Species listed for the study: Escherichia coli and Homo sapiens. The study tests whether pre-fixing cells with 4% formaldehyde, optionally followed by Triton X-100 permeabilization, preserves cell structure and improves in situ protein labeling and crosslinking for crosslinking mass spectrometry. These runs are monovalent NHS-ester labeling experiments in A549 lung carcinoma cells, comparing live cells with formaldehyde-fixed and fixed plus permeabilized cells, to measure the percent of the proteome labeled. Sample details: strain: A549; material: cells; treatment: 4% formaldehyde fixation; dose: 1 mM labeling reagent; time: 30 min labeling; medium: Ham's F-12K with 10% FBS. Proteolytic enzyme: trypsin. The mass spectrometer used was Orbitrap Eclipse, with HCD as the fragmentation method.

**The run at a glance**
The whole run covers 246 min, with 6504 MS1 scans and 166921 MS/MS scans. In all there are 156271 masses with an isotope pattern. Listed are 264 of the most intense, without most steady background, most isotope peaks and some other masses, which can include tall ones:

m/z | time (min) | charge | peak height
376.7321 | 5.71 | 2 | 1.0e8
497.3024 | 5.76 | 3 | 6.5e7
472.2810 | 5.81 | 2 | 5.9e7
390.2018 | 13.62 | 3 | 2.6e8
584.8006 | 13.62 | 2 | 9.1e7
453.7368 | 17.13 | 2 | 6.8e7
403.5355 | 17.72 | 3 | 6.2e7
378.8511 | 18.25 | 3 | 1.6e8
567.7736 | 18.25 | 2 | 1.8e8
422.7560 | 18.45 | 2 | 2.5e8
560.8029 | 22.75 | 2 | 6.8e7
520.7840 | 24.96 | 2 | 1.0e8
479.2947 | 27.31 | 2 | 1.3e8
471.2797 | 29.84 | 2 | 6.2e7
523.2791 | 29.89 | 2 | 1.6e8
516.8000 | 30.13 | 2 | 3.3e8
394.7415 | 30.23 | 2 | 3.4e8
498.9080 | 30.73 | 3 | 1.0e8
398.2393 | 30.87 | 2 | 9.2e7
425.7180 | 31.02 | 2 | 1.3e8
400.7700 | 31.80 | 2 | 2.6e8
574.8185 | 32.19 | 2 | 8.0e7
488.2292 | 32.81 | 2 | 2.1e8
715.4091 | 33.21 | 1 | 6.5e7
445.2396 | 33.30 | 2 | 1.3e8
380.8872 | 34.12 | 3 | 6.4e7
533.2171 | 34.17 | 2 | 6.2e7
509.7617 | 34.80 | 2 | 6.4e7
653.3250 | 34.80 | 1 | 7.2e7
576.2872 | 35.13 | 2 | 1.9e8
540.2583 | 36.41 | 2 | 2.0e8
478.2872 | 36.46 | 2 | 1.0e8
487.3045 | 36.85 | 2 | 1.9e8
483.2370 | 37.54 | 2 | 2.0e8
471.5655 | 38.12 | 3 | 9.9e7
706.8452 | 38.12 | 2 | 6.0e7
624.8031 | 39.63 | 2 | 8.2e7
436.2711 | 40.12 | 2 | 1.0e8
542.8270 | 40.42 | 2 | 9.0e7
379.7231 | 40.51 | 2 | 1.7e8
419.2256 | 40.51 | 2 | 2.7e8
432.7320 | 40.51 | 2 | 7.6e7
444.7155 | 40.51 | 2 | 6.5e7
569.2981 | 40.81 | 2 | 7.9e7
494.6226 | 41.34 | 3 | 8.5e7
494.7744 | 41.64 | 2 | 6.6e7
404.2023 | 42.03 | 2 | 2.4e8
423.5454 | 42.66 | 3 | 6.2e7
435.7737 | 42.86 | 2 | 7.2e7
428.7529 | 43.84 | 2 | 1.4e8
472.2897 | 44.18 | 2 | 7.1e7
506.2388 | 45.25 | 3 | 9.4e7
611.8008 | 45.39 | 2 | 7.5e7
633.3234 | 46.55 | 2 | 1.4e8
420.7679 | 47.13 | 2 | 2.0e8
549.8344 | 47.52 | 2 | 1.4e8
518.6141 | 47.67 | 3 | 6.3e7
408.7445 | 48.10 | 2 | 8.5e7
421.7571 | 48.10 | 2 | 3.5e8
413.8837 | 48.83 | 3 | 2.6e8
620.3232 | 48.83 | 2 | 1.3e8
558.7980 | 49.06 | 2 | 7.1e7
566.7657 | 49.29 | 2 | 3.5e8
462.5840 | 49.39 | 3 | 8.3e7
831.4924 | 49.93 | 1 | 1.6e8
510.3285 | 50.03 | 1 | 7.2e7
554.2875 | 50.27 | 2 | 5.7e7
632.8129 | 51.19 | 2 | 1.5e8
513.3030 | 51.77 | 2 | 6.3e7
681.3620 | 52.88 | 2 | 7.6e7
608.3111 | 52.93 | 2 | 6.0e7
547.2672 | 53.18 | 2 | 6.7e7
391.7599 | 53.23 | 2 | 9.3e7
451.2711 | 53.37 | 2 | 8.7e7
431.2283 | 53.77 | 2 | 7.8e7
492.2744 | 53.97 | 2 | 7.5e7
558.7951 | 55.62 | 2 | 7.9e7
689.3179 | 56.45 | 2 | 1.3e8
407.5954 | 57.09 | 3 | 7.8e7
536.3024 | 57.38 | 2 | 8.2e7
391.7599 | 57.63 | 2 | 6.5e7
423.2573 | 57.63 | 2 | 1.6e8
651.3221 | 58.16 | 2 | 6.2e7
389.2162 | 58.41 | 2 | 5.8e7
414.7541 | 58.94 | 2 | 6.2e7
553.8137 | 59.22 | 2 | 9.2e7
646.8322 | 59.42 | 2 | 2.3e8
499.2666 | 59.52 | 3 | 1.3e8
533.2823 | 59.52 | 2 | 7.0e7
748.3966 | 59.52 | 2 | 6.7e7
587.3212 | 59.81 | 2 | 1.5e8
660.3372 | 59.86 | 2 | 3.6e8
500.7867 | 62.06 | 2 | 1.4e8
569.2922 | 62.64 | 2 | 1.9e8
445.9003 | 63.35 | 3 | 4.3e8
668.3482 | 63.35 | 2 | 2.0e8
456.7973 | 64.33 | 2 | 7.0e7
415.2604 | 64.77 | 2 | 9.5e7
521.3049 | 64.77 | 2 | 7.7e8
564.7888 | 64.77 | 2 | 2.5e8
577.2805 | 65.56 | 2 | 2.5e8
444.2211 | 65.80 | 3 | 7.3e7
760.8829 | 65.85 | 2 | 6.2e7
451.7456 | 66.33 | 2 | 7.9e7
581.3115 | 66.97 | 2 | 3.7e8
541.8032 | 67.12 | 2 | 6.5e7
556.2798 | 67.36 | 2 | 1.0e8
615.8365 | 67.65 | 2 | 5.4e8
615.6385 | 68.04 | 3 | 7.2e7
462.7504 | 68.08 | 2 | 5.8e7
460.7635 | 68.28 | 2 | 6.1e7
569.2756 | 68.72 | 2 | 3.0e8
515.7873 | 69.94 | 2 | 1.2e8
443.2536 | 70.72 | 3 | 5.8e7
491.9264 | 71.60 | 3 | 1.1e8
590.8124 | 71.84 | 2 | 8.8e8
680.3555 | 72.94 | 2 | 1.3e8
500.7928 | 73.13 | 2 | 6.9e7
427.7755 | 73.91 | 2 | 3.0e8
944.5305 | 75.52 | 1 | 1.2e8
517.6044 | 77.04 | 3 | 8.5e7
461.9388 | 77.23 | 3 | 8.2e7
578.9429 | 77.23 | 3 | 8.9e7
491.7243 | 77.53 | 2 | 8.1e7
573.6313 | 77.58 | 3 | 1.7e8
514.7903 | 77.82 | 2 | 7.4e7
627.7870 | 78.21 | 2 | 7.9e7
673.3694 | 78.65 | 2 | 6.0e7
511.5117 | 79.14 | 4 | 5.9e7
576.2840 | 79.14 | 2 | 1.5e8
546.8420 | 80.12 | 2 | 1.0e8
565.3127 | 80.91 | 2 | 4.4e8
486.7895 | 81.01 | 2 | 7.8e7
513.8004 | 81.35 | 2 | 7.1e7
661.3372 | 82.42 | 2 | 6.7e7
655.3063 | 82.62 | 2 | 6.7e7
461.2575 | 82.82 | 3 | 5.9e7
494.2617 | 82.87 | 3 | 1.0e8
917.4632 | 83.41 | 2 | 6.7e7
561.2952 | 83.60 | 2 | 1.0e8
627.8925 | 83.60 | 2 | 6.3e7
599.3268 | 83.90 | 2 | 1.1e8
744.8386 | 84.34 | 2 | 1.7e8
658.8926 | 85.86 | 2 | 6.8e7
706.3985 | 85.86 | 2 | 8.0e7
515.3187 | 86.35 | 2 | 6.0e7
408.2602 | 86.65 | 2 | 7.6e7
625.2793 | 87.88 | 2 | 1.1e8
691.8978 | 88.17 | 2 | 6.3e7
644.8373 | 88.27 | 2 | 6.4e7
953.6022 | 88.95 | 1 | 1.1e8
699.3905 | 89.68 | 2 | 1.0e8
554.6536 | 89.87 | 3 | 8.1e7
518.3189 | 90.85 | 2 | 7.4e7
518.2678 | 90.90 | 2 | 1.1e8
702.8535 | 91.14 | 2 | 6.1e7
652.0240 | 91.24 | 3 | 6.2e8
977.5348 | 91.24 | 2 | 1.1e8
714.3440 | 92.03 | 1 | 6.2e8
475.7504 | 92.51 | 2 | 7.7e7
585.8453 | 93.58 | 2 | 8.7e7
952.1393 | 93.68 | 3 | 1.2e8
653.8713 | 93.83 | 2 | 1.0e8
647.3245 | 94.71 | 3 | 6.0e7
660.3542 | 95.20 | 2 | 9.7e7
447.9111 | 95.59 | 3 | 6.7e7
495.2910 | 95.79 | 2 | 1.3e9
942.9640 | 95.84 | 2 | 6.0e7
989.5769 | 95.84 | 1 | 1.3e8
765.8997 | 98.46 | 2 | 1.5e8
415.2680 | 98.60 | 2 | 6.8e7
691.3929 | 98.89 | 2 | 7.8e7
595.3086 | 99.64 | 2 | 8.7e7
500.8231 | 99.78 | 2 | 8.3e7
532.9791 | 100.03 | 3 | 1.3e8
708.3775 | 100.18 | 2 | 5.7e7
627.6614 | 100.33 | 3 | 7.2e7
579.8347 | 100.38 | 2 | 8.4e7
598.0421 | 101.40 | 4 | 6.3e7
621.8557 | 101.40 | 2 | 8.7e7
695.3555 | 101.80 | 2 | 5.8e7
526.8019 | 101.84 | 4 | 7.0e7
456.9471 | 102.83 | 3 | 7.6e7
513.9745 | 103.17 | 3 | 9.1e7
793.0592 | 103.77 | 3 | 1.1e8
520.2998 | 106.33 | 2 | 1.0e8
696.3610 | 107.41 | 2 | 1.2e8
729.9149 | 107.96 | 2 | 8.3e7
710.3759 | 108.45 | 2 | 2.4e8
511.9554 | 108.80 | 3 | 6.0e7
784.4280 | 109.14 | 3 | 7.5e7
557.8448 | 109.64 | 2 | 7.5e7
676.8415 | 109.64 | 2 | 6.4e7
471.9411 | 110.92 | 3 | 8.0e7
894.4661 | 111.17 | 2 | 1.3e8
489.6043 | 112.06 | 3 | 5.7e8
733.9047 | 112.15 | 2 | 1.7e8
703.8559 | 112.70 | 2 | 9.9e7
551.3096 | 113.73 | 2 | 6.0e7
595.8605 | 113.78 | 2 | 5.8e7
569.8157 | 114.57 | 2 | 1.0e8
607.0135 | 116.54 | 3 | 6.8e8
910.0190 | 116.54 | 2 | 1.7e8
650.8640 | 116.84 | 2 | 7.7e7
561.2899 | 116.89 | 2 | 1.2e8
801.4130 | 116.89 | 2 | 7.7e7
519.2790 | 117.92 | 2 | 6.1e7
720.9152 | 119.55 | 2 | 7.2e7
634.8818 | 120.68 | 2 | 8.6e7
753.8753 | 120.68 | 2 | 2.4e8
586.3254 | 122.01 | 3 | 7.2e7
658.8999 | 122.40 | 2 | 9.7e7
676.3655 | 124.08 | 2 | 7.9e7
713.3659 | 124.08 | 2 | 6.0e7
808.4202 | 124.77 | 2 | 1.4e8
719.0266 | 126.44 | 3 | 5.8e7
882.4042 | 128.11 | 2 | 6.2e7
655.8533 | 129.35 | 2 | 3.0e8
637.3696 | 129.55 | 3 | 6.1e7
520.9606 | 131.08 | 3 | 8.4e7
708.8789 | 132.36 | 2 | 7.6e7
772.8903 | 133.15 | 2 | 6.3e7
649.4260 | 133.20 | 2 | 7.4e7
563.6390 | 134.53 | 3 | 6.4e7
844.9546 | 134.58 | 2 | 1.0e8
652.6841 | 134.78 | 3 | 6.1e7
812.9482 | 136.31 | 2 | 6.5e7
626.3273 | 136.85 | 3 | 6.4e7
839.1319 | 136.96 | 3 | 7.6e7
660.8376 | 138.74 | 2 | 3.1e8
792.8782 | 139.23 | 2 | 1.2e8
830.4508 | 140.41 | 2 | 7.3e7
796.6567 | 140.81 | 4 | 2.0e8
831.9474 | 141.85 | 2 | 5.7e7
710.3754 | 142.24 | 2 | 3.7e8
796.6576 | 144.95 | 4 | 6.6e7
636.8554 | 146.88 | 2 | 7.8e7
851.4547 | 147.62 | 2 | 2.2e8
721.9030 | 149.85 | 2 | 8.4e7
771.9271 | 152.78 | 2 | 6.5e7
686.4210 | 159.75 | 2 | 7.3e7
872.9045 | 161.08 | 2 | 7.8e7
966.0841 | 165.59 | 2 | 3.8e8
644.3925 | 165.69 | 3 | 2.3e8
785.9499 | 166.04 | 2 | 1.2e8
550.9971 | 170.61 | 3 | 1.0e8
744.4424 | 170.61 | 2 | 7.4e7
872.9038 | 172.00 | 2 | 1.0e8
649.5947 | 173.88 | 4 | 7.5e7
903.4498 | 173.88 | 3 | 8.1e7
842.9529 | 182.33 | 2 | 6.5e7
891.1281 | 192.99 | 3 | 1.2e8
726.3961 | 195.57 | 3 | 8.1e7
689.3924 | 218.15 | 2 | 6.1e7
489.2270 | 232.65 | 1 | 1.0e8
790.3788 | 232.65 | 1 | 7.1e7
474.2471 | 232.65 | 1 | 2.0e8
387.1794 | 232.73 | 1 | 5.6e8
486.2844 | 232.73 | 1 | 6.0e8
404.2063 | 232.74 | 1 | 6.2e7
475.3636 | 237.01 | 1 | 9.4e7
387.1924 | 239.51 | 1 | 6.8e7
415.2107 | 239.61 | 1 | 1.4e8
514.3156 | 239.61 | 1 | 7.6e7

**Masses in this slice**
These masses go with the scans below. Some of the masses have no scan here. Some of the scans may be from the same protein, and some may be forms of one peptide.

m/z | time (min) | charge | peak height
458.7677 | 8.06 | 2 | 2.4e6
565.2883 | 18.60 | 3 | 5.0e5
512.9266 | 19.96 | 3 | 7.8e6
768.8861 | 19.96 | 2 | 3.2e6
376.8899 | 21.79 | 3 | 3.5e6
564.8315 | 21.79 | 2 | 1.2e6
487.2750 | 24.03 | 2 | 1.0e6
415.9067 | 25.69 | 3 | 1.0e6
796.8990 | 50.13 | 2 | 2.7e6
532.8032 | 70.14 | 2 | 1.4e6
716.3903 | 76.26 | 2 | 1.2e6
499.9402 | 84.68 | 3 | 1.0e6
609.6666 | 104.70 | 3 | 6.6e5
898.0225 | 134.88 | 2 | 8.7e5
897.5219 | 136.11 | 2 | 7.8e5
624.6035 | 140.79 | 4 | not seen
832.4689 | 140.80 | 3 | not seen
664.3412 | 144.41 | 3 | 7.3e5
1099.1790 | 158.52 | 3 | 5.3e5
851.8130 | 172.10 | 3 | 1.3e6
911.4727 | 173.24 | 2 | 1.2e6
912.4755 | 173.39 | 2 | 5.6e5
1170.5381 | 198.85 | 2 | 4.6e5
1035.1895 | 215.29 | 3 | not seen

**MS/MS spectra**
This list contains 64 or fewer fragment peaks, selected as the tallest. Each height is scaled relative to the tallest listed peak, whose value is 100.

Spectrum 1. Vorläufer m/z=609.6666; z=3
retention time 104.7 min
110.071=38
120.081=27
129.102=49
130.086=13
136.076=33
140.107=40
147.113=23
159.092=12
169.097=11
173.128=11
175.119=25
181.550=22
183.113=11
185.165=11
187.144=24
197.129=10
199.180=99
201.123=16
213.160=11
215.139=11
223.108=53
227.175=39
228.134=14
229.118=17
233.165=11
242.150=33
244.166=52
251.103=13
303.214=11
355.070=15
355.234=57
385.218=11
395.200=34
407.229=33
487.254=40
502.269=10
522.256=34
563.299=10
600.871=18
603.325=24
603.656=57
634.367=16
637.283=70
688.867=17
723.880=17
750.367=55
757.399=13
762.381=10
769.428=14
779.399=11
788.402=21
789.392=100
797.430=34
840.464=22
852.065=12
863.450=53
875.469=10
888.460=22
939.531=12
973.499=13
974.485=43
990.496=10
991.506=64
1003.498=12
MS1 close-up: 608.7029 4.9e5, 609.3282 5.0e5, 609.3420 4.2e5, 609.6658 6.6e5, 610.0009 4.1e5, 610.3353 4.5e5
Plausible peptides:
- APALMTK[Propionyl]AVVPEMEKR - 70%
Source protein: Dehydrogenase/reductase SDR family member 4 (DHRS4, Q9BTZ2) (or a close relative), if the peptide is right
Peak identities: [(175.119, "y1"), (303.214, "y2"), (563.299, "y4"), (789.392, "y6"), (395.200, "y6^2+"), (888.460, "y7"), (169.097, "b2"), (769.428, "b7"), (385.218, "b7^2+"), (840.464, "b8"), (939.531, "b9")]

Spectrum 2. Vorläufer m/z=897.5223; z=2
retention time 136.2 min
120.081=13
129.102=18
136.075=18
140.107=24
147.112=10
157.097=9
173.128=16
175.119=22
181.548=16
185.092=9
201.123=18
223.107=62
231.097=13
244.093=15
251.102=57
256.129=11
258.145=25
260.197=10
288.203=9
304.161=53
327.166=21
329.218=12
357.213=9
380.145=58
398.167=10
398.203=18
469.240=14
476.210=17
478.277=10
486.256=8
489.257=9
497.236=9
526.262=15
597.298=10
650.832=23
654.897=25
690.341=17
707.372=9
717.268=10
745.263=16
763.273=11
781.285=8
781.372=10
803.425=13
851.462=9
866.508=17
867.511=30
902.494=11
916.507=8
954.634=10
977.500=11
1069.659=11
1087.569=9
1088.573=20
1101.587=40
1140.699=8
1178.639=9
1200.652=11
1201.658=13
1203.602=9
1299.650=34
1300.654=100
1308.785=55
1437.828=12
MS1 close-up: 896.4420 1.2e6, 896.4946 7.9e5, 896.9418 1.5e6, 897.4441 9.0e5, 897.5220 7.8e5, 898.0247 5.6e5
Plausible peptides:
- TVGVEPAADGK[Propionyl]GVVVVIK - 90%
Source protein: Large ribosomal subunit protein eL28 (RPL28, P46779)
Peak identities: [(147.112, "y1"), (260.197, "y2"), (954.634, "y9"), (1069.659, "y10"), (1140.699, "y11"), (1308.785, "y13"), (654.897, "y13^2+"), (1437.828, "y14"), (201.123, "b2"), (258.145, "b3"), (357.213, "b4"), (486.256, "b5"), (129.102, "y1-18"), (707.372, "b8-18"), (173.128, "a2"), (329.218, "a4")]

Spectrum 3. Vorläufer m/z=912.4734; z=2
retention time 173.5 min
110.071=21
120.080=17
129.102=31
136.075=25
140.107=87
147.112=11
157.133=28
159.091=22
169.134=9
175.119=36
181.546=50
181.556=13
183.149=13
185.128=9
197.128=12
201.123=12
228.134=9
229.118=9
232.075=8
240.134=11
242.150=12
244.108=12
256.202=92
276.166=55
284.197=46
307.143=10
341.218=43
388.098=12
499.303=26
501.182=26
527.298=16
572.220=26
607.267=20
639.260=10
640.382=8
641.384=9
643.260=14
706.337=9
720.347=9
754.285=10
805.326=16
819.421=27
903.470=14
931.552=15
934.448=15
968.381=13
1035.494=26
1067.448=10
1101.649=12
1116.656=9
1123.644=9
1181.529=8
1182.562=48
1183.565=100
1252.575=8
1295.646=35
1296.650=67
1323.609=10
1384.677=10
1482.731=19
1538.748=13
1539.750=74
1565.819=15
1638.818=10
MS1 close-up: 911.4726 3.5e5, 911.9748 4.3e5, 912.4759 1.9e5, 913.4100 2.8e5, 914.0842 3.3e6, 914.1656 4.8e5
Plausible peptides:
- K[Propionyl]VGWIFTDLVSEDTR isolated at M+2 - 75%
Source protein: Nuclear protein localization protein 4 homolog (NPLOC4, Q8TAT6), if the peptide is right
Peak identities: [(175.119, "y1"), (276.166, "y2"), (607.267, "y5"), (706.337, "y6"), (819.421, "y7"), (934.448, "y8"), (1035.494, "y9"), (1182.562, "y10"), (1295.646, "y11"), (1538.748, "y13"), (284.197, "b2"), (341.218, "b3"), (527.298, "b4"), (640.382, "b5"), (157.133, "a1"), (256.202, "a2"), (499.303, "a4"), (120.080, "immonium F"), (159.091, "immonium W"), (641.384, "b5 13C"), (1183.565, "y10 13C"), (1296.650, "y11 13C"), (1539.750, "y13 13C")]

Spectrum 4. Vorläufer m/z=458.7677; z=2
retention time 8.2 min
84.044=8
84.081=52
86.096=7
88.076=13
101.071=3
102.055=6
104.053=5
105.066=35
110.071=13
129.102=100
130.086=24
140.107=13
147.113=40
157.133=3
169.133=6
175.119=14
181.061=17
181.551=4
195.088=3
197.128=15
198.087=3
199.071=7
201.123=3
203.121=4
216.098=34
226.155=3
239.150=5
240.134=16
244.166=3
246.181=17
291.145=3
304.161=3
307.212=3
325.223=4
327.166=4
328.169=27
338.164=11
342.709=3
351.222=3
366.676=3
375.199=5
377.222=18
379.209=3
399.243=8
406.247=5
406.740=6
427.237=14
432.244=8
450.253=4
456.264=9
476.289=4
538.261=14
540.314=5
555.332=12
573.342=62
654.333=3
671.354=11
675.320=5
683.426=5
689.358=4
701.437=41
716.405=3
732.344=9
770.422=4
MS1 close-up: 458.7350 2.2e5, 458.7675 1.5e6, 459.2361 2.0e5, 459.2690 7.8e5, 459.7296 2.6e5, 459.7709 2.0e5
Plausible peptides:
- SQKPVMVK - 99%
Source protein: Large ribosomal subunit protein eL28 (RPL28, P46779)
Peak identities: [(147.113, "y1"), (246.181, "y2"), (377.222, "y3"), (476.289, "y4"), (573.342, "y5"), (701.437, "y6"), (351.222, "y6^2+"), (216.098, "b2"), (540.314, "b5"), (671.354, "b6"), (770.422, "b7"), (129.102, "y1-18"), (130.086, "y1-17"), (342.709, "y6-17^2+"), (406.740, "y7-17^2+"), (198.087, "b2-18"), (199.071, "b2-17"), (327.166, "b3-17"), (654.333, "b6-17"), (450.253, "precursor-17^2+"), (325.223, "internal KPV"), (328.169, "internal PVM"), (427.237, "internal PVMV"), (456.264, "internal KPVM"), (84.044, "immonium Q-17"), (84.081, "immonium K-17"), (101.071, "immonium Q"), (104.053, "immonium M")]

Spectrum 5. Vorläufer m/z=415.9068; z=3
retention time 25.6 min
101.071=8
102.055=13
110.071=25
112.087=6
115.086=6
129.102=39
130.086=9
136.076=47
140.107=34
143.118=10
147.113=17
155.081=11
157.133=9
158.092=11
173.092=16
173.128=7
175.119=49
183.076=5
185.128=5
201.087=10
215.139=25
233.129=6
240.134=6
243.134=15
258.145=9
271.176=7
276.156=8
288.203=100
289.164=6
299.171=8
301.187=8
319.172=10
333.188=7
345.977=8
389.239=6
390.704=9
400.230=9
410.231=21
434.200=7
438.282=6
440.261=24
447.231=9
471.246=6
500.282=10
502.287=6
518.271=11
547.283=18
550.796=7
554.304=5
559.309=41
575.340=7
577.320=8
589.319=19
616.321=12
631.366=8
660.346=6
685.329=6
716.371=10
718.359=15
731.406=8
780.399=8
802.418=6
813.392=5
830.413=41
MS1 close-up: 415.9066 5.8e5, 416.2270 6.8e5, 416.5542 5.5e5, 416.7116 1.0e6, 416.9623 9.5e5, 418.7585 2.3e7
Plausible peptides:
- KNK[Propionyl]YRPDLR - 85%
Source protein: Large ribosomal subunit protein eL28 (RPL28, P46779)
Peak identities: [(175.119, "y1"), (288.203, "y2"), (500.282, "y4"), (410.231, "y6^2+"), (502.287, "y7^2+"), (559.309, "y8^2+"), (158.092, "y1-17"), (271.176, "y2-17"), (802.418, "y6-17"), (550.796, "y8-17^2+"), (471.246, "b7-17^2+"), (112.087, "immonium R-17"), (136.076, "immonium Y")]

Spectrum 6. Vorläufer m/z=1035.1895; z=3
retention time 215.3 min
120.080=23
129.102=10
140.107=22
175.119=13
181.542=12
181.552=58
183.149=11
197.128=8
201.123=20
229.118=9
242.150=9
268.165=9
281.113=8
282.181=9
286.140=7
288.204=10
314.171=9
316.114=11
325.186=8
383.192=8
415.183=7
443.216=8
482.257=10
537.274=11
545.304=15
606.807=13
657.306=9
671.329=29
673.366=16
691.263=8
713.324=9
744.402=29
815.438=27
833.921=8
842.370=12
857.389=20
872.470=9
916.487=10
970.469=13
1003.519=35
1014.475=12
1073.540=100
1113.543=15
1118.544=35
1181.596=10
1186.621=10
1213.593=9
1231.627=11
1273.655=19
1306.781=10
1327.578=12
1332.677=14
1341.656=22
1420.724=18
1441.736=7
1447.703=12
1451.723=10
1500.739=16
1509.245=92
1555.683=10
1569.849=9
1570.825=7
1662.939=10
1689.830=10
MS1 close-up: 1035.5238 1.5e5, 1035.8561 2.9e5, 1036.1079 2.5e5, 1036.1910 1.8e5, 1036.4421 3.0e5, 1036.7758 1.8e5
Plausible peptides:
- VSN[Deamidated]SPSQAIEVVELASAFSLPIC[Carbamidomethyl]EGLTQR - 65%
- VSNSPSQ[Deamidated]AIEVVELASAFSLPIC[Carbamidomethyl]EGLTQR - 10%
Source protein: Small ribosomal subunit protein mS39 (PTCD3, Q96EY7), if the peptide is right
Peak identities (top candidate): [(175.119, "y1"), (1073.540, "y9"), (537.274, "y9^2+"), (1186.621, "y10"), (1273.655, "y11"), (1420.724, "y12"), (1014.475, "b10"), (1113.543, "b11"), (1341.656, "b13"), (314.171, "internal AIE"), (120.080, "immonium F")]

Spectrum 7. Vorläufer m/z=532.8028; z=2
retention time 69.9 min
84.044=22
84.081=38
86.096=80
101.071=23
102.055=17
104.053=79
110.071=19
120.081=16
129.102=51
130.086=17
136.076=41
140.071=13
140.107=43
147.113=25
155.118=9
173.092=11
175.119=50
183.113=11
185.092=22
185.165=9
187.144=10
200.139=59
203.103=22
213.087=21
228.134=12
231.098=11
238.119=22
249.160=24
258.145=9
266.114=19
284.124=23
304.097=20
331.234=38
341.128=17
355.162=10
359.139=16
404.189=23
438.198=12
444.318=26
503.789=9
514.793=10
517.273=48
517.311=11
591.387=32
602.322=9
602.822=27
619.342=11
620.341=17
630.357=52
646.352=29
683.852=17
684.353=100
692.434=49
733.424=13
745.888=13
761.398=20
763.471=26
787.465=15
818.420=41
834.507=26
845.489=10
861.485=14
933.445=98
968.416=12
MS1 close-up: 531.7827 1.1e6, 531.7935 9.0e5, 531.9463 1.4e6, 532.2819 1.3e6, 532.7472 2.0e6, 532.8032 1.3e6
Plausible peptides:
- ETAATFLK[Propionyl]K - 90%
Source protein: Nuclear protein localization protein 4 homolog (NPLOC4, Q8TAT6)
Peak identities: [(147.113, "y1"), (331.234, "y2"), (444.318, "y3"), (591.387, "y4"), (692.434, "y5"), (763.471, "y6"), (834.507, "y7"), (231.098, "b2"), (129.102, "y1-18"), (130.086, "y1-17"), (213.087, "b2-18"), (284.124, "b3-18"), (355.162, "b4-18"), (102.055, "a1"), (203.103, "a2"), (84.044, "immonium E-18"), (84.081, "immonium K-17"), (86.096, "immonium L/I"), (120.081, "immonium F")]

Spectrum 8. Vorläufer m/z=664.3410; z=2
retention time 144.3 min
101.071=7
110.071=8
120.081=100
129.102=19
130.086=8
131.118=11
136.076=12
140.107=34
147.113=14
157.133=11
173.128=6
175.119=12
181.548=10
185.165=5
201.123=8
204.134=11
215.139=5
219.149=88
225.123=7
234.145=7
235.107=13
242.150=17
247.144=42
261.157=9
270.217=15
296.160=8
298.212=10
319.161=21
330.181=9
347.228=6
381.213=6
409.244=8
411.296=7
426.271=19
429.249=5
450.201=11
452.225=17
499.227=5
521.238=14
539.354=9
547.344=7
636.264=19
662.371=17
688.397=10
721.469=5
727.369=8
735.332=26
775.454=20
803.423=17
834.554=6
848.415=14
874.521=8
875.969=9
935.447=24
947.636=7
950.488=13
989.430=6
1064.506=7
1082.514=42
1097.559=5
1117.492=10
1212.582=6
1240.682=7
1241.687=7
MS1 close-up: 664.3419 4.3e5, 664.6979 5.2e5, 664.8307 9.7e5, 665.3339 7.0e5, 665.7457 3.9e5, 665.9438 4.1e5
Plausible peptides:
- KTEQHSHSFVK - 35%
Source protein: Putative protein FAM157C (FAM157C, P0CG43), if the peptide is right
Peak identities: [(147.113, "y1"), (848.415, "b7"), (935.447, "b8"), (1082.514, "b9"), (129.102, "y1-18"), (130.086, "y1-17"), (1064.506, "b9-18"), (101.071, "immonium Q"), (110.071, "immonium H"), (120.081, "immonium F")]

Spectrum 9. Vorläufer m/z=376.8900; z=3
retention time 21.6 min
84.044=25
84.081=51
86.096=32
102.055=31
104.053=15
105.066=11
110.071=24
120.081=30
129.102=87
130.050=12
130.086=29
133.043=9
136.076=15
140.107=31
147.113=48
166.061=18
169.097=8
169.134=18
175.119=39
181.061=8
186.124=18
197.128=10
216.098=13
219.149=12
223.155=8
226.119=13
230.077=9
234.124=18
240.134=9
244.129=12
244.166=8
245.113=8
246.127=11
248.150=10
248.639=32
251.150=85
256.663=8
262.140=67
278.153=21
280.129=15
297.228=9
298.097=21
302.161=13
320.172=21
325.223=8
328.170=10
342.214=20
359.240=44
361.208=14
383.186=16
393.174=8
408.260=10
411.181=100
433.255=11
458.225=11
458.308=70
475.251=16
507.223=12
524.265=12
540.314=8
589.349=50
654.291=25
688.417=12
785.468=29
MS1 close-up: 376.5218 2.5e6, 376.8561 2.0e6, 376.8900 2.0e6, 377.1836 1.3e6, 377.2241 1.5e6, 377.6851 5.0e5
Against scan 4, the neutral mass is about 212.13 Da heavier. Shared peaks include scan 4's b2 and b5. Shifted by that mass: scan 4's y1 to 359.240 (y2 here), y2 to 458.308 (y3 here), y3 to 589.349 (y4 here), y4 to 688.417 (y5 here), y5 to 785.468 (y6 here).
Plausible peptides:
- SQKPVMVK[Propionyl]R - 90%
Source protein: Large ribosomal subunit protein eL28 (RPL28, P46779)
Peak identities: [(175.119, "y1"), (359.240, "y2"), (458.308, "y3"), (589.349, "y4"), (688.417, "y5"), (785.468, "y6"), (216.098, "b2"), (540.314, "b5"), (342.214, "y2-17"), (325.223, "internal KPV"), (328.170, "internal PVM"), (84.044, "immonium Q-17"), (84.081, "immonium K-17"), (104.053, "immonium M")]

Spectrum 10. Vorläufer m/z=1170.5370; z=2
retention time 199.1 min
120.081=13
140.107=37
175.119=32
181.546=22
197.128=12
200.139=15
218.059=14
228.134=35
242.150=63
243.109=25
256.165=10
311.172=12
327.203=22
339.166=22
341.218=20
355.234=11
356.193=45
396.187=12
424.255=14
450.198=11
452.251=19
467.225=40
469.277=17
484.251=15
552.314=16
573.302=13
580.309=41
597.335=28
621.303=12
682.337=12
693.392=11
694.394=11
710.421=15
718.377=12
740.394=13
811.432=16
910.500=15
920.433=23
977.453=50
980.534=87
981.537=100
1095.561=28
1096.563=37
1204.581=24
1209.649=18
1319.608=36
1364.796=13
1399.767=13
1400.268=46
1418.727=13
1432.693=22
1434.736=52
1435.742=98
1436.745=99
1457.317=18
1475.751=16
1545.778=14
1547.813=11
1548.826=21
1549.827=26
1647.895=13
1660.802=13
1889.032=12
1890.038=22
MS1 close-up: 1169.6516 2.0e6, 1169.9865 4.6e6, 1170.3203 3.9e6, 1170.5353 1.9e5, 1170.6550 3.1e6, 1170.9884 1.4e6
Plausible peptides:
- GC[Carbamidomethyl]FSDLDLIDNLGPAMMLSDR - 99%
Source protein: Nuclear pore complex protein Nup85 (NUP85, Q9BW27)
Peak identities: [(175.119, "y1"), (621.303, "y5"), (920.433, "y8"), (977.453, "y9"), (1204.581, "y11"), (1319.608, "y12"), (1432.693, "y13"), (1545.778, "y14"), (1660.802, "y15"), (218.059, "b2"), (120.081, "immonium F")]

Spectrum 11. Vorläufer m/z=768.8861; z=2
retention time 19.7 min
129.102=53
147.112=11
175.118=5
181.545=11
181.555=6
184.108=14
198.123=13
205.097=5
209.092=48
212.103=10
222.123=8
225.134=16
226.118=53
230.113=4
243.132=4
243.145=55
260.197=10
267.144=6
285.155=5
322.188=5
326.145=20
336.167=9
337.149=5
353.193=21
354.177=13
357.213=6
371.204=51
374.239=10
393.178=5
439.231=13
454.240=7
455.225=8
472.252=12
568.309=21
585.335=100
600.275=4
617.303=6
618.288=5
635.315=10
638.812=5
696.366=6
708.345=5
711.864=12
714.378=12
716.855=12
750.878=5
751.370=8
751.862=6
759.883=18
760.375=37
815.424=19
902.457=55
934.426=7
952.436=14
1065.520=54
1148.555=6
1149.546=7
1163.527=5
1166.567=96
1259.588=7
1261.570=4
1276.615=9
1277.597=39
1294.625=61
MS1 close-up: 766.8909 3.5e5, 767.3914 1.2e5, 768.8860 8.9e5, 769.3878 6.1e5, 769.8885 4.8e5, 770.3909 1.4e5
Plausible peptides:
- NKQTYSTEPNNLK - 99%
Source protein: Large ribosomal subunit protein eL28 (RPL28, P46779)
Peak identities: [(147.112, "y1"), (260.197, "y2"), (374.239, "y3"), (585.335, "y5"), (714.378, "y6"), (815.424, "y7"), (902.457, "y8"), (1065.520, "y9"), (1166.567, "y10"), (1294.625, "y11"), (711.864, "y12^2+"), (243.145, "b2"), (371.204, "b3"), (472.252, "b4"), (635.315, "b5"), (952.436, "b8"), (1163.527, "b10"), (129.102, "y1-18"), (357.213, "y3-17"), (568.309, "y5-17"), (696.366, "y6-18"), (1148.555, "y10-18"), (1149.546, "y10-17"), (1276.615, "y11-18"), (638.812, "y11-18^2+"), (225.134, "b2-18"), (226.118, "b2-17"), (353.193, "b3-18"), (354.177, "b3-17"), (454.240, "b4-18"), (455.225, "b4-17"), (617.303, "b5-18"), (618.288, "b5-17"), (934.426, "b8-18"), (759.883, "precursor-18^2+"), (760.375, "precursor-17^2+"), (184.108, "internal PN-28"), (212.103, "internal PN"), (230.113, "internal QT"), (326.145, "internal PNN"), (393.178, "internal QTY"), (439.231, "internal PNNL")]

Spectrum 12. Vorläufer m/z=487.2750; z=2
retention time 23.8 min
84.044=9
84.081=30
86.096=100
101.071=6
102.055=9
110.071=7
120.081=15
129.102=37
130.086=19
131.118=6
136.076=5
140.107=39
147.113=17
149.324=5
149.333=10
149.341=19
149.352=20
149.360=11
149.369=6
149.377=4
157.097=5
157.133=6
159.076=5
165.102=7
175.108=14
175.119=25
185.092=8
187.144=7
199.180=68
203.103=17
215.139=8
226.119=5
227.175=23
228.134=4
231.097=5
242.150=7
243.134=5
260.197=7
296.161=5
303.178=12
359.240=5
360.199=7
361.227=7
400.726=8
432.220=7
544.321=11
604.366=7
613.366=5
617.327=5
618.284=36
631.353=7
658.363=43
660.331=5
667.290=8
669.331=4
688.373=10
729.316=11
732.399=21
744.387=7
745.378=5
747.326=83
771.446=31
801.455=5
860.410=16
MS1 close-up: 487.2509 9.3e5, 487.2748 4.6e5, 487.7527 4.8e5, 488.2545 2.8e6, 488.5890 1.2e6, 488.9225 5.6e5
Plausible peptides:
- TTINK[Propionyl]NAR - 90%
Source protein: Large ribosomal subunit protein eL28 (RPL28, P46779)
Peak identities: [(175.119, "y1"), (360.199, "y3"), (544.321, "y4"), (658.363, "y5"), (771.446, "y6"), (203.103, "b2"), (185.092, "b2-18"), (175.108, "a2"), (86.096, "immonium L/I")]

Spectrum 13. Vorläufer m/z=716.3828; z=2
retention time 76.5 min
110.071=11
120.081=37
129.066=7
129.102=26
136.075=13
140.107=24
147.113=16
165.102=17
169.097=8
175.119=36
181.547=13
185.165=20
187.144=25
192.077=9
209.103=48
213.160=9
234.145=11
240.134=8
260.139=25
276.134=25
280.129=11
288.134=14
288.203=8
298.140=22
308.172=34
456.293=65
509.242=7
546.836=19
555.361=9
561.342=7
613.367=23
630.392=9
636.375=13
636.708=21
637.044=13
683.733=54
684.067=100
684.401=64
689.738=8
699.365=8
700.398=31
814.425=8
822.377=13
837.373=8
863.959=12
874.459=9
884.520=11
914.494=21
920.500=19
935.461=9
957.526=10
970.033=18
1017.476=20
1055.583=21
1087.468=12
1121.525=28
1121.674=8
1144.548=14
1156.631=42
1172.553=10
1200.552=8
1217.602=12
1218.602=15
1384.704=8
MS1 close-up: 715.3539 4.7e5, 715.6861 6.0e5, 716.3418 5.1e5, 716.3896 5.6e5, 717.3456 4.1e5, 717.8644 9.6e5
Plausible peptides:
- FQTGNK[Propionyl]SPEVLR - 90%
Source protein: Chloride channel CLIC-like protein 1 (CLCC1, Q96S66)
Peak identities: [(175.119, "y1"), (288.203, "y2"), (613.367, "y5"), (700.398, "y6"), (884.520, "y7"), (1055.583, "y9"), (1156.631, "y10"), (276.134, "b2"), (120.081, "immonium F")]

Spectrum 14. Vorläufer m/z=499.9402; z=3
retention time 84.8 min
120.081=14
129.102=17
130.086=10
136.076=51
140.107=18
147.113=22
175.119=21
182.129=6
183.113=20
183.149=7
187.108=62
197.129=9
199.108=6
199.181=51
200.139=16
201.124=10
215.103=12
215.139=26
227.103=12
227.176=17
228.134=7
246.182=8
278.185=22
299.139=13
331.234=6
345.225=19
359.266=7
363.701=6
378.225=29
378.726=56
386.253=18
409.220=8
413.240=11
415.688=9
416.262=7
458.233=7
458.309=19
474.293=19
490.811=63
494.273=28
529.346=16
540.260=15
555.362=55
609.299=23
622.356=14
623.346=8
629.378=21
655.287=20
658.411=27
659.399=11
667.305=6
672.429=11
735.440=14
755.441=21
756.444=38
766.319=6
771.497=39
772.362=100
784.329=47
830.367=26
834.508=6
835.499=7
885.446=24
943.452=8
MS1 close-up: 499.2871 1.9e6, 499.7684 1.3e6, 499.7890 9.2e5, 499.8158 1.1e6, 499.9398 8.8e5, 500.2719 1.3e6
Plausible peptides:
- YTEHK[Propionyl]DIPLGIR - 40%
Source protein: Nuclear protein localization protein 4 homolog (NPLOC4, Q8TAT6), if the peptide is right
Peak identities: [(175.119, "y1"), (345.225, "y3"), (458.309, "y4"), (555.362, "y5"), (278.185, "y5^2+"), (830.367, "b6"), (415.688, "b6^2+"), (943.452, "b7"), (136.076, "immonium Y")]

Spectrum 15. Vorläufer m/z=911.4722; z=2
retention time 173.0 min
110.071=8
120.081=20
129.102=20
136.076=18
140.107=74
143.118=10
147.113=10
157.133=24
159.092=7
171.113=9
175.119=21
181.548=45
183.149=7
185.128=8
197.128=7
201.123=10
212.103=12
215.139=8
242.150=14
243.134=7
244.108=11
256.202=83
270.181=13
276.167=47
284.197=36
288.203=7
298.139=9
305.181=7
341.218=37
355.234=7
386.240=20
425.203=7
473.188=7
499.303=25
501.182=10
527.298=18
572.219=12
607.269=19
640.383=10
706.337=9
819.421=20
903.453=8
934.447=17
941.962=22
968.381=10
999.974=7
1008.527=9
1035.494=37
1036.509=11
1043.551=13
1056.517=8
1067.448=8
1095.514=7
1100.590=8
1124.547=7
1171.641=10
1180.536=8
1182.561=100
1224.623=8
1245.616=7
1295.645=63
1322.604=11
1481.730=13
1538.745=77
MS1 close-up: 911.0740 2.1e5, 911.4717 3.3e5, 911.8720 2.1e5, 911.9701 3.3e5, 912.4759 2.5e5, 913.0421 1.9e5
Plausible peptides:
- K[Propionyl]VGWIFTDLVSEDTR - 90%
Source protein: Nuclear protein localization protein 4 homolog (NPLOC4, Q8TAT6)
Peak identities: [(175.119, "y1"), (276.167, "y2"), (607.269, "y5"), (706.337, "y6"), (819.421, "y7"), (934.447, "y8"), (1035.494, "y9"), (1182.561, "y10"), (1295.645, "y11"), (1481.730, "y12"), (1538.745, "y13"), (284.197, "b2"), (341.218, "b3"), (527.298, "b4"), (640.383, "b5"), (157.133, "a1"), (256.202, "a2"), (499.303, "a4"), (244.108, "internal GW"), (120.081, "immonium F"), (159.092, "immonium W")]

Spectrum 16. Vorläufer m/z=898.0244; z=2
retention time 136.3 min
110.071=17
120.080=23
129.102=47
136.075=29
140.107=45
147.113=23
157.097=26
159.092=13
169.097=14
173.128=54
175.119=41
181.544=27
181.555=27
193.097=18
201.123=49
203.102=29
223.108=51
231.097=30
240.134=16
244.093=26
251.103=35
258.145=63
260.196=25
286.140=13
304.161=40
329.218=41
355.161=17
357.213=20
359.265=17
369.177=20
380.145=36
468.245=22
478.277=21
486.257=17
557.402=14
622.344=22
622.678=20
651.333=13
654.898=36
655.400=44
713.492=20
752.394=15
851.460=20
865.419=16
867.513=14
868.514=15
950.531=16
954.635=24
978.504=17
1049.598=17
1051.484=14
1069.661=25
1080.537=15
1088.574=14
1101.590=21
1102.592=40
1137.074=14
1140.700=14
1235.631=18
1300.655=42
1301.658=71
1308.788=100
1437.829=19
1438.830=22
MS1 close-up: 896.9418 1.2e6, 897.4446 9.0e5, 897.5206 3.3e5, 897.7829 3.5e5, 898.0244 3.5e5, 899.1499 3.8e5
Plausible peptides:
- TVGVEPAADGK[Propionyl]GVVVVIK isolated at M+1 - 90%
Source protein: Large ribosomal subunit protein eL28 (RPL28, P46779)
Peak identities: [(147.113, "y1"), (260.196, "y2"), (359.265, "y3"), (557.402, "y5"), (713.492, "y7"), (954.635, "y9"), (1069.661, "y10"), (1140.700, "y11"), (1308.788, "y13"), (654.898, "y13^2+"), (1437.829, "y14"), (201.123, "b2"), (258.145, "b3"), (357.213, "b4"), (486.257, "b5"), (129.102, "y1-18"), (240.134, "b3-18"), (468.245, "b5-18"), (173.128, "a2"), (329.218, "a4"), (244.093, "internal ADG"), (286.140, "internal GVE"), (355.161, "internal PAAD"), (369.177, "internal EPAA"), (655.400, "y13^2+ 13C"), (1438.830, "y14 13C")]

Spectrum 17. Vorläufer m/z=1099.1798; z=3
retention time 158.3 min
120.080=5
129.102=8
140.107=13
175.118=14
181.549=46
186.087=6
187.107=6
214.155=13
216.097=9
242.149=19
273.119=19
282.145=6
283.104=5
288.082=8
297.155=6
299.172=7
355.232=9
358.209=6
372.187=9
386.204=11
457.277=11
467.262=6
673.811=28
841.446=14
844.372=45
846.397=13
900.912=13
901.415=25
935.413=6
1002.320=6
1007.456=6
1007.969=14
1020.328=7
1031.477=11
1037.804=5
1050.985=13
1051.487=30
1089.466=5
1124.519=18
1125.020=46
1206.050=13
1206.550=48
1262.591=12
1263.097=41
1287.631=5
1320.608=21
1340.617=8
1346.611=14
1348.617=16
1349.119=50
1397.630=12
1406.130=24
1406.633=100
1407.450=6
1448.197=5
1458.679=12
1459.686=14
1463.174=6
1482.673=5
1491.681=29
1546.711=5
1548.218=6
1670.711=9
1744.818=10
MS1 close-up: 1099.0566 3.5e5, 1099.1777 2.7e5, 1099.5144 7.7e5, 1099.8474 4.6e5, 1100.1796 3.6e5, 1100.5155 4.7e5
Plausible peptides:
- VSQGLN[Deamidated]GDLYFSNVLPEDTREDYIC[Carbamidomethyl]YAR - 85%
- VSQGLNGDLYFSN[Deamidated]VLPEDTREDYIC[Carbamidomethyl]YAR - 5%
Source protein: Neuronal cell adhesion molecule (NRCAM, Q92823)
Peak identities (top candidate): [(175.118, "y1"), (1089.466, "y8"), (1346.611, "y10"), (673.811, "y10^2+"), (844.372, "y13^2+"), (900.912, "y14^2+"), (1050.985, "y17^2+"), (1124.519, "y18^2+"), (1206.050, "y19^2+"), (1262.591, "y20^2+"), (1348.617, "y22^2+"), (1406.130, "y23^2+"), (187.107, "b2"), (372.187, "b4"), (1670.711, "y13-17"), (1482.673, "y25-17^2+"), (1546.711, "y26-17^2+"), (297.155, "b3-18"), (467.262, "b5-18"), (273.119, "internal SQG"), (288.082, "internal N[Deamidated]GD"), (299.172, "internal QGL"), (386.204, "internal SQGL"), (120.080, "immonium F"), (901.415, "y14^2+ 13C"), (1051.487, "y17^2+ 13C"), (1125.020, "y18^2+ 13C"), (1349.119, "y22^2+ 13C")]

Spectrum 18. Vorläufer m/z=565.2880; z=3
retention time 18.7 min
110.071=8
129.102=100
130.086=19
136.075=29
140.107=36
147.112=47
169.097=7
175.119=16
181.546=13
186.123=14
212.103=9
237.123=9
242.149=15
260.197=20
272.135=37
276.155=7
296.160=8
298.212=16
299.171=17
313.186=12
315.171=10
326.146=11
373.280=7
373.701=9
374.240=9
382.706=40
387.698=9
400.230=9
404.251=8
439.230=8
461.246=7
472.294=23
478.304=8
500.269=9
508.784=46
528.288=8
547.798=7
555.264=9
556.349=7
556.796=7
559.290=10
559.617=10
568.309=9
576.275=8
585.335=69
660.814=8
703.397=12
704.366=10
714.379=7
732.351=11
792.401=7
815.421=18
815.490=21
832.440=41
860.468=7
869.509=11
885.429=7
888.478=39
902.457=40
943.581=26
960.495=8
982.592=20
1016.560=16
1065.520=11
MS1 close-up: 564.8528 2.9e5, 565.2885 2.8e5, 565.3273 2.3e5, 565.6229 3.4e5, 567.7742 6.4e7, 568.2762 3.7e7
Compared with scan 11, this peptide measures about 157.08 Da heavier. The peaks in common include scan 11's y1, y2, y3, y5, y6, y7, y8 and y9. Shifted by that mass: that scan's b2 to 400.230 (b3 here), b3 to 528.288 (b4 here), b5 to 792.401 (b6 here).
Plausible peptides:
- RN[Deamidated]KQTYSTEPNNLK - 99%
Source protein: Large ribosomal subunit protein eL28 (RPL28, P46779)
Peak identities: [(147.112, "y1"), (260.197, "y2"), (374.240, "y3"), (585.335, "y5"), (714.379, "y6"), (815.421, "y7"), (902.457, "y8"), (1065.520, "y9"), (272.135, "b2"), (400.230, "b3"), (528.288, "b4"), (315.171, "b5^2+"), (792.401, "b6"), (555.264, "b9^2+"), (660.814, "b11^2+"), (129.102, "y1-18"), (130.086, "y1-17"), (568.309, "y5-17"), (885.429, "y8-17"), (387.698, "b6-18^2+"), (559.617, "precursor-17^3+"), (326.146, "internal PNN"), (439.230, "internal PNNL"), (136.075, "immonium Y")]

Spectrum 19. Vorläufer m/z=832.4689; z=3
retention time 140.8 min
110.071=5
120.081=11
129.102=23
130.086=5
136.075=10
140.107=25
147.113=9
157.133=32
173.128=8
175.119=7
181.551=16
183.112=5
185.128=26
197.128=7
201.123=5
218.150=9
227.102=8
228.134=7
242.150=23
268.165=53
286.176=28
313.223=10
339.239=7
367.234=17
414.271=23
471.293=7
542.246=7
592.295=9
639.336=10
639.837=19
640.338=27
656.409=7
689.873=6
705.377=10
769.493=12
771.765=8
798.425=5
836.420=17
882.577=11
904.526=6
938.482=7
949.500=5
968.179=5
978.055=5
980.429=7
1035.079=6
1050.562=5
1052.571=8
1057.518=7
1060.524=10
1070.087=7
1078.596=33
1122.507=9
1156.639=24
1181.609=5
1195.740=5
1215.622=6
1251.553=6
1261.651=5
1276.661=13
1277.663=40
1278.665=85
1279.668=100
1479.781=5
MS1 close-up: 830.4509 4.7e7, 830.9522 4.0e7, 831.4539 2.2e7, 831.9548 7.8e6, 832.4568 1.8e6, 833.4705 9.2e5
Plausible peptides:
- ALGVSNFNHFQIERLLNKPGLK - 90%
Source protein: Aldo-keto reductase family 1 member B15 (AKR1B15, C9JRZ8)
Peak identities: [(147.113, "y1"), (414.271, "y4"), (656.409, "y6"), (769.493, "y7"), (882.577, "y8"), (185.128, "b2"), (242.150, "b3"), (129.102, "y1-18"), (130.086, "y1-17"), (157.133, "a2"), (110.071, "immonium H"), (120.081, "immonium F")]

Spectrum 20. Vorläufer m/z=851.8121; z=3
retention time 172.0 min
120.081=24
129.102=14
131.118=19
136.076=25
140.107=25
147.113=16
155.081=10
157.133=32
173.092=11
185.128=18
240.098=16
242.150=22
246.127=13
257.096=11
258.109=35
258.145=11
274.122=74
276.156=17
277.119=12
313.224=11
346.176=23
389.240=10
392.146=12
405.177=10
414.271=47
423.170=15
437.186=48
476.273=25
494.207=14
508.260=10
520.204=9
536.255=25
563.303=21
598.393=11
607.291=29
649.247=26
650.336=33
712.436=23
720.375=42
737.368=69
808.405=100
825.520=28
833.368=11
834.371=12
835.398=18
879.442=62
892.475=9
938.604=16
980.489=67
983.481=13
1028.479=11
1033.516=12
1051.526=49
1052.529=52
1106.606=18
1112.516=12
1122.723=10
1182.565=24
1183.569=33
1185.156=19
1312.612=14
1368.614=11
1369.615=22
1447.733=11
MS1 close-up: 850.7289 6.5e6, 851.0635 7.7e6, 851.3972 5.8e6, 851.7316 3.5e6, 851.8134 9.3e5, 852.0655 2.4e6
Plausible peptides:
- ALGVSNFNHFQIERLLNK[Propionyl]PGLK isolated at M+2 - 40%
Source protein: Aldo-keto reductase family 1 member B15 (AKR1B15, C9JRZ8), if the peptide is right
Peak identities: [(147.113, "y1"), (414.271, "y4"), (598.393, "y5"), (712.436, "y6"), (825.520, "y7"), (938.604, "y8"), (185.128, "b2"), (242.150, "b3"), (129.102, "y1-18"), (157.133, "a2"), (120.081, "immonium F")]

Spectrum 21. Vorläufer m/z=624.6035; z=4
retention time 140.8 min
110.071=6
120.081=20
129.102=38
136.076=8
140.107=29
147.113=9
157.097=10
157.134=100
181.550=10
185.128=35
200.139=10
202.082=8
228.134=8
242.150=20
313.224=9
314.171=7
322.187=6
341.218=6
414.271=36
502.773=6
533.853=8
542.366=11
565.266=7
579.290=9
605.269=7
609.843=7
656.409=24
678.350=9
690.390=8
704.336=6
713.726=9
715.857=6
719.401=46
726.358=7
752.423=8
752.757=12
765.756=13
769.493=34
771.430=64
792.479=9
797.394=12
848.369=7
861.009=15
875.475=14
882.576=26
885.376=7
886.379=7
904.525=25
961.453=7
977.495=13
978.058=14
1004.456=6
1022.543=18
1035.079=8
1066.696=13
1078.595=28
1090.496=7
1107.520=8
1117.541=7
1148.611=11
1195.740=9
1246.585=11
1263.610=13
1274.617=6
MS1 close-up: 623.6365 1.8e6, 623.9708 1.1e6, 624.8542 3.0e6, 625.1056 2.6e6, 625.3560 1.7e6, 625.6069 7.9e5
The same neutral mass as scan 19, in a different charge state and at about the same time. Recurring here: that scan's b2, b3, y1, y4, y6, y7 and y8.
Plausible peptides:
- ALGVSNFNHFQIERLLNKPGLK - 90%
Source protein: Aldo-keto reductase family 1 member B15 (AKR1B15, C9JRZ8)
Peak identities: [(147.113, "y1"), (414.271, "y4"), (542.366, "y5"), (656.409, "y6"), (769.493, "y7"), (882.576, "y8"), (185.128, "b2"), (242.150, "b3"), (341.218, "b4"), (129.102, "y1-18"), (157.134, "a2"), (313.224, "a4"), (110.071, "immonium H"), (120.081, "immonium F")]

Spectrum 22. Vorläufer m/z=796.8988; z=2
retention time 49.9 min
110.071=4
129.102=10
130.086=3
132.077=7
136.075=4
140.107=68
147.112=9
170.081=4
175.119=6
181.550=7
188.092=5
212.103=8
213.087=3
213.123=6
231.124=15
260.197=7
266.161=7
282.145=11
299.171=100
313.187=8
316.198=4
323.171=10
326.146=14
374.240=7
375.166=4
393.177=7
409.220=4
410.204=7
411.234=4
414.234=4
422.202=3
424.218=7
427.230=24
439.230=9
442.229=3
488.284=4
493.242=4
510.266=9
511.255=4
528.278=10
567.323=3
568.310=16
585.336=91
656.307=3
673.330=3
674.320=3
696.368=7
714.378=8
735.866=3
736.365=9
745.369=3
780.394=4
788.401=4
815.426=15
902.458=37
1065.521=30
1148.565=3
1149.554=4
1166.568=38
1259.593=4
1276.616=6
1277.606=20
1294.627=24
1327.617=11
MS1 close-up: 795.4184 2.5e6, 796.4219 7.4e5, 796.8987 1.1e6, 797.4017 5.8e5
Relative to scan 11, this peptide measures about 56.03 Da heavier. Shared peaks include that scan's y3, y5, y6, y7, y8, y9, y10 and y11. Shifted by that mass: scan 11's b2 to 299.171, b3 to 427.230, b4 to 528.278.
Plausible peptides:
- NK[Propionyl]QTYSTEPNNLK - 90%
Source protein: Large ribosomal subunit protein eL28 (RPL28, P46779)
Peak identities: [(147.112, "y1"), (260.197, "y2"), (374.240, "y3"), (488.284, "y4"), (585.336, "y5"), (714.378, "y6"), (815.426, "y7"), (902.458, "y8"), (1065.521, "y9"), (1166.568, "y10"), (1294.627, "y11"), (299.171, "b2"), (427.230, "b3"), (528.278, "b4"), (129.102, "y1-18"), (130.086, "y1-17"), (568.310, "y5-17"), (696.368, "y6-18"), (1148.565, "y10-18"), (1276.616, "y11-18"), (1277.606, "y11-17"), (282.145, "b2-17"), (409.220, "b3-18"), (410.204, "b3-17"), (510.266, "b4-18"), (511.255, "b4-17"), (673.330, "b5-18"), (674.320, "b5-17"), (212.103, "internal PN"), (313.187, "internal K[Propionyl]Q"), (326.146, "internal PNN"), (375.166, "internal QTY-18"), (393.177, "internal QTY"), (414.234, "internal K[Propionyl]QT"), (439.230, "internal PNNL"), (136.075, "immonium Y")]

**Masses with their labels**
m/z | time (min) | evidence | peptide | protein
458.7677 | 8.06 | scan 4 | SQKPVMVK | RPL28
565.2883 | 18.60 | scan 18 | RN[Deamidated]KQTYSTEPNNLK | RPL28
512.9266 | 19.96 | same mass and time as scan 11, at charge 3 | NKQTYSTEPNNLK | RPL28
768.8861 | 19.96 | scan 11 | NKQTYSTEPNNLK | RPL28
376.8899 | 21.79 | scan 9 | SQKPVMVK[Propionyl]R | RPL28
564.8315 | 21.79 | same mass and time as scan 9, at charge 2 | SQKPVMVK[Propionyl]R | RPL28
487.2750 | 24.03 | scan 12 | TTINK[Propionyl]NAR | RPL28
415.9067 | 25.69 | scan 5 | KNK[Propionyl]YRPDLR | RPL28
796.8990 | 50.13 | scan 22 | NK[Propionyl]QTYSTEPNNLK | RPL28
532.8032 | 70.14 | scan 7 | ETAATFLK[Propionyl]K | NPLOC4
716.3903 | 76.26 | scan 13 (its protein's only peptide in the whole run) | FQTGNK[Propionyl]SPEVLR | CLCC1 (rests on one peptide)
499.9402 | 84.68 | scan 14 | YTEHK[Propionyl]DIPLGIR (only a guess) | NPLOC4, if the peptide is right
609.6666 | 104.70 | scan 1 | APALMTK[Propionyl]AVVPEMEKR (uncertain) | DHRS4 (or a close relative), if the peptide is right
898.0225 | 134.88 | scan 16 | TVGVEPAADGK[Propionyl]GVVVVIK isolated at M+1 | RPL28
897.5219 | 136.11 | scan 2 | TVGVEPAADGK[Propionyl]GVVVVIK | RPL28
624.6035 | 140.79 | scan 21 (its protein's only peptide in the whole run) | ALGVSNFNHFQIERLLNKPGLK | AKR1B15 (rests on one peptide)
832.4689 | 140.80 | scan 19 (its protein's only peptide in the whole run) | ALGVSNFNHFQIERLLNKPGLK | AKR1B15 (rests on one peptide)
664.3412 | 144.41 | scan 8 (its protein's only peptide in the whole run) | KTEQHSHSFVK (only a guess) | FAM157C, if the peptide is right (rests on one peptide)
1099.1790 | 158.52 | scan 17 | VSQGLN[Deamidated]GDLYFSNVLPEDTREDYIC[Carbamidomethyl]YAR (site uncertain) | NRCAM
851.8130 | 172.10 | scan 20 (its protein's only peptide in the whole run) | ALGVSNFNHFQIERLLNK[Propionyl]PGLK isolated at M+2 (only a guess) | AKR1B15, if the peptide is right (rests on one peptide)
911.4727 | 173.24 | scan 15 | K[Propionyl]VGWIFTDLVSEDTR | NPLOC4
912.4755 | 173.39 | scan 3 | K[Propionyl]VGWIFTDLVSEDTR isolated at M+2 (uncertain) | NPLOC4, if the peptide is right
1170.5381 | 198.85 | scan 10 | GC[Carbamidomethyl]FSDLDLIDNLGPAMMLSDR | NUP85
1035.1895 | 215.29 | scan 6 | VSN[Deamidated]SPSQAIEVVELASAFSLPIC[Carbamidomethyl]EGLTQR (uncertain) | PTCD3, if the peptide is right

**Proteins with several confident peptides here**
- Scans 2, 4, 5, 9, 11, 12, 16, 18 and 22: 7 peptides of Large ribosomal subunit protein eL28 (RPL28, P46779). These scans cover residues 20-33, 48-65, 80-87, 99-107 and 120-128 of its 137 residues.
- Scans 7 and 15: 2 peptides of Nuclear protein localization protein 4 homolog (NPLOC4, Q8TAT6). These scans cover residues 24-32 and 307-321 of its 608 residues. Scans 3 and 14 may belong here too.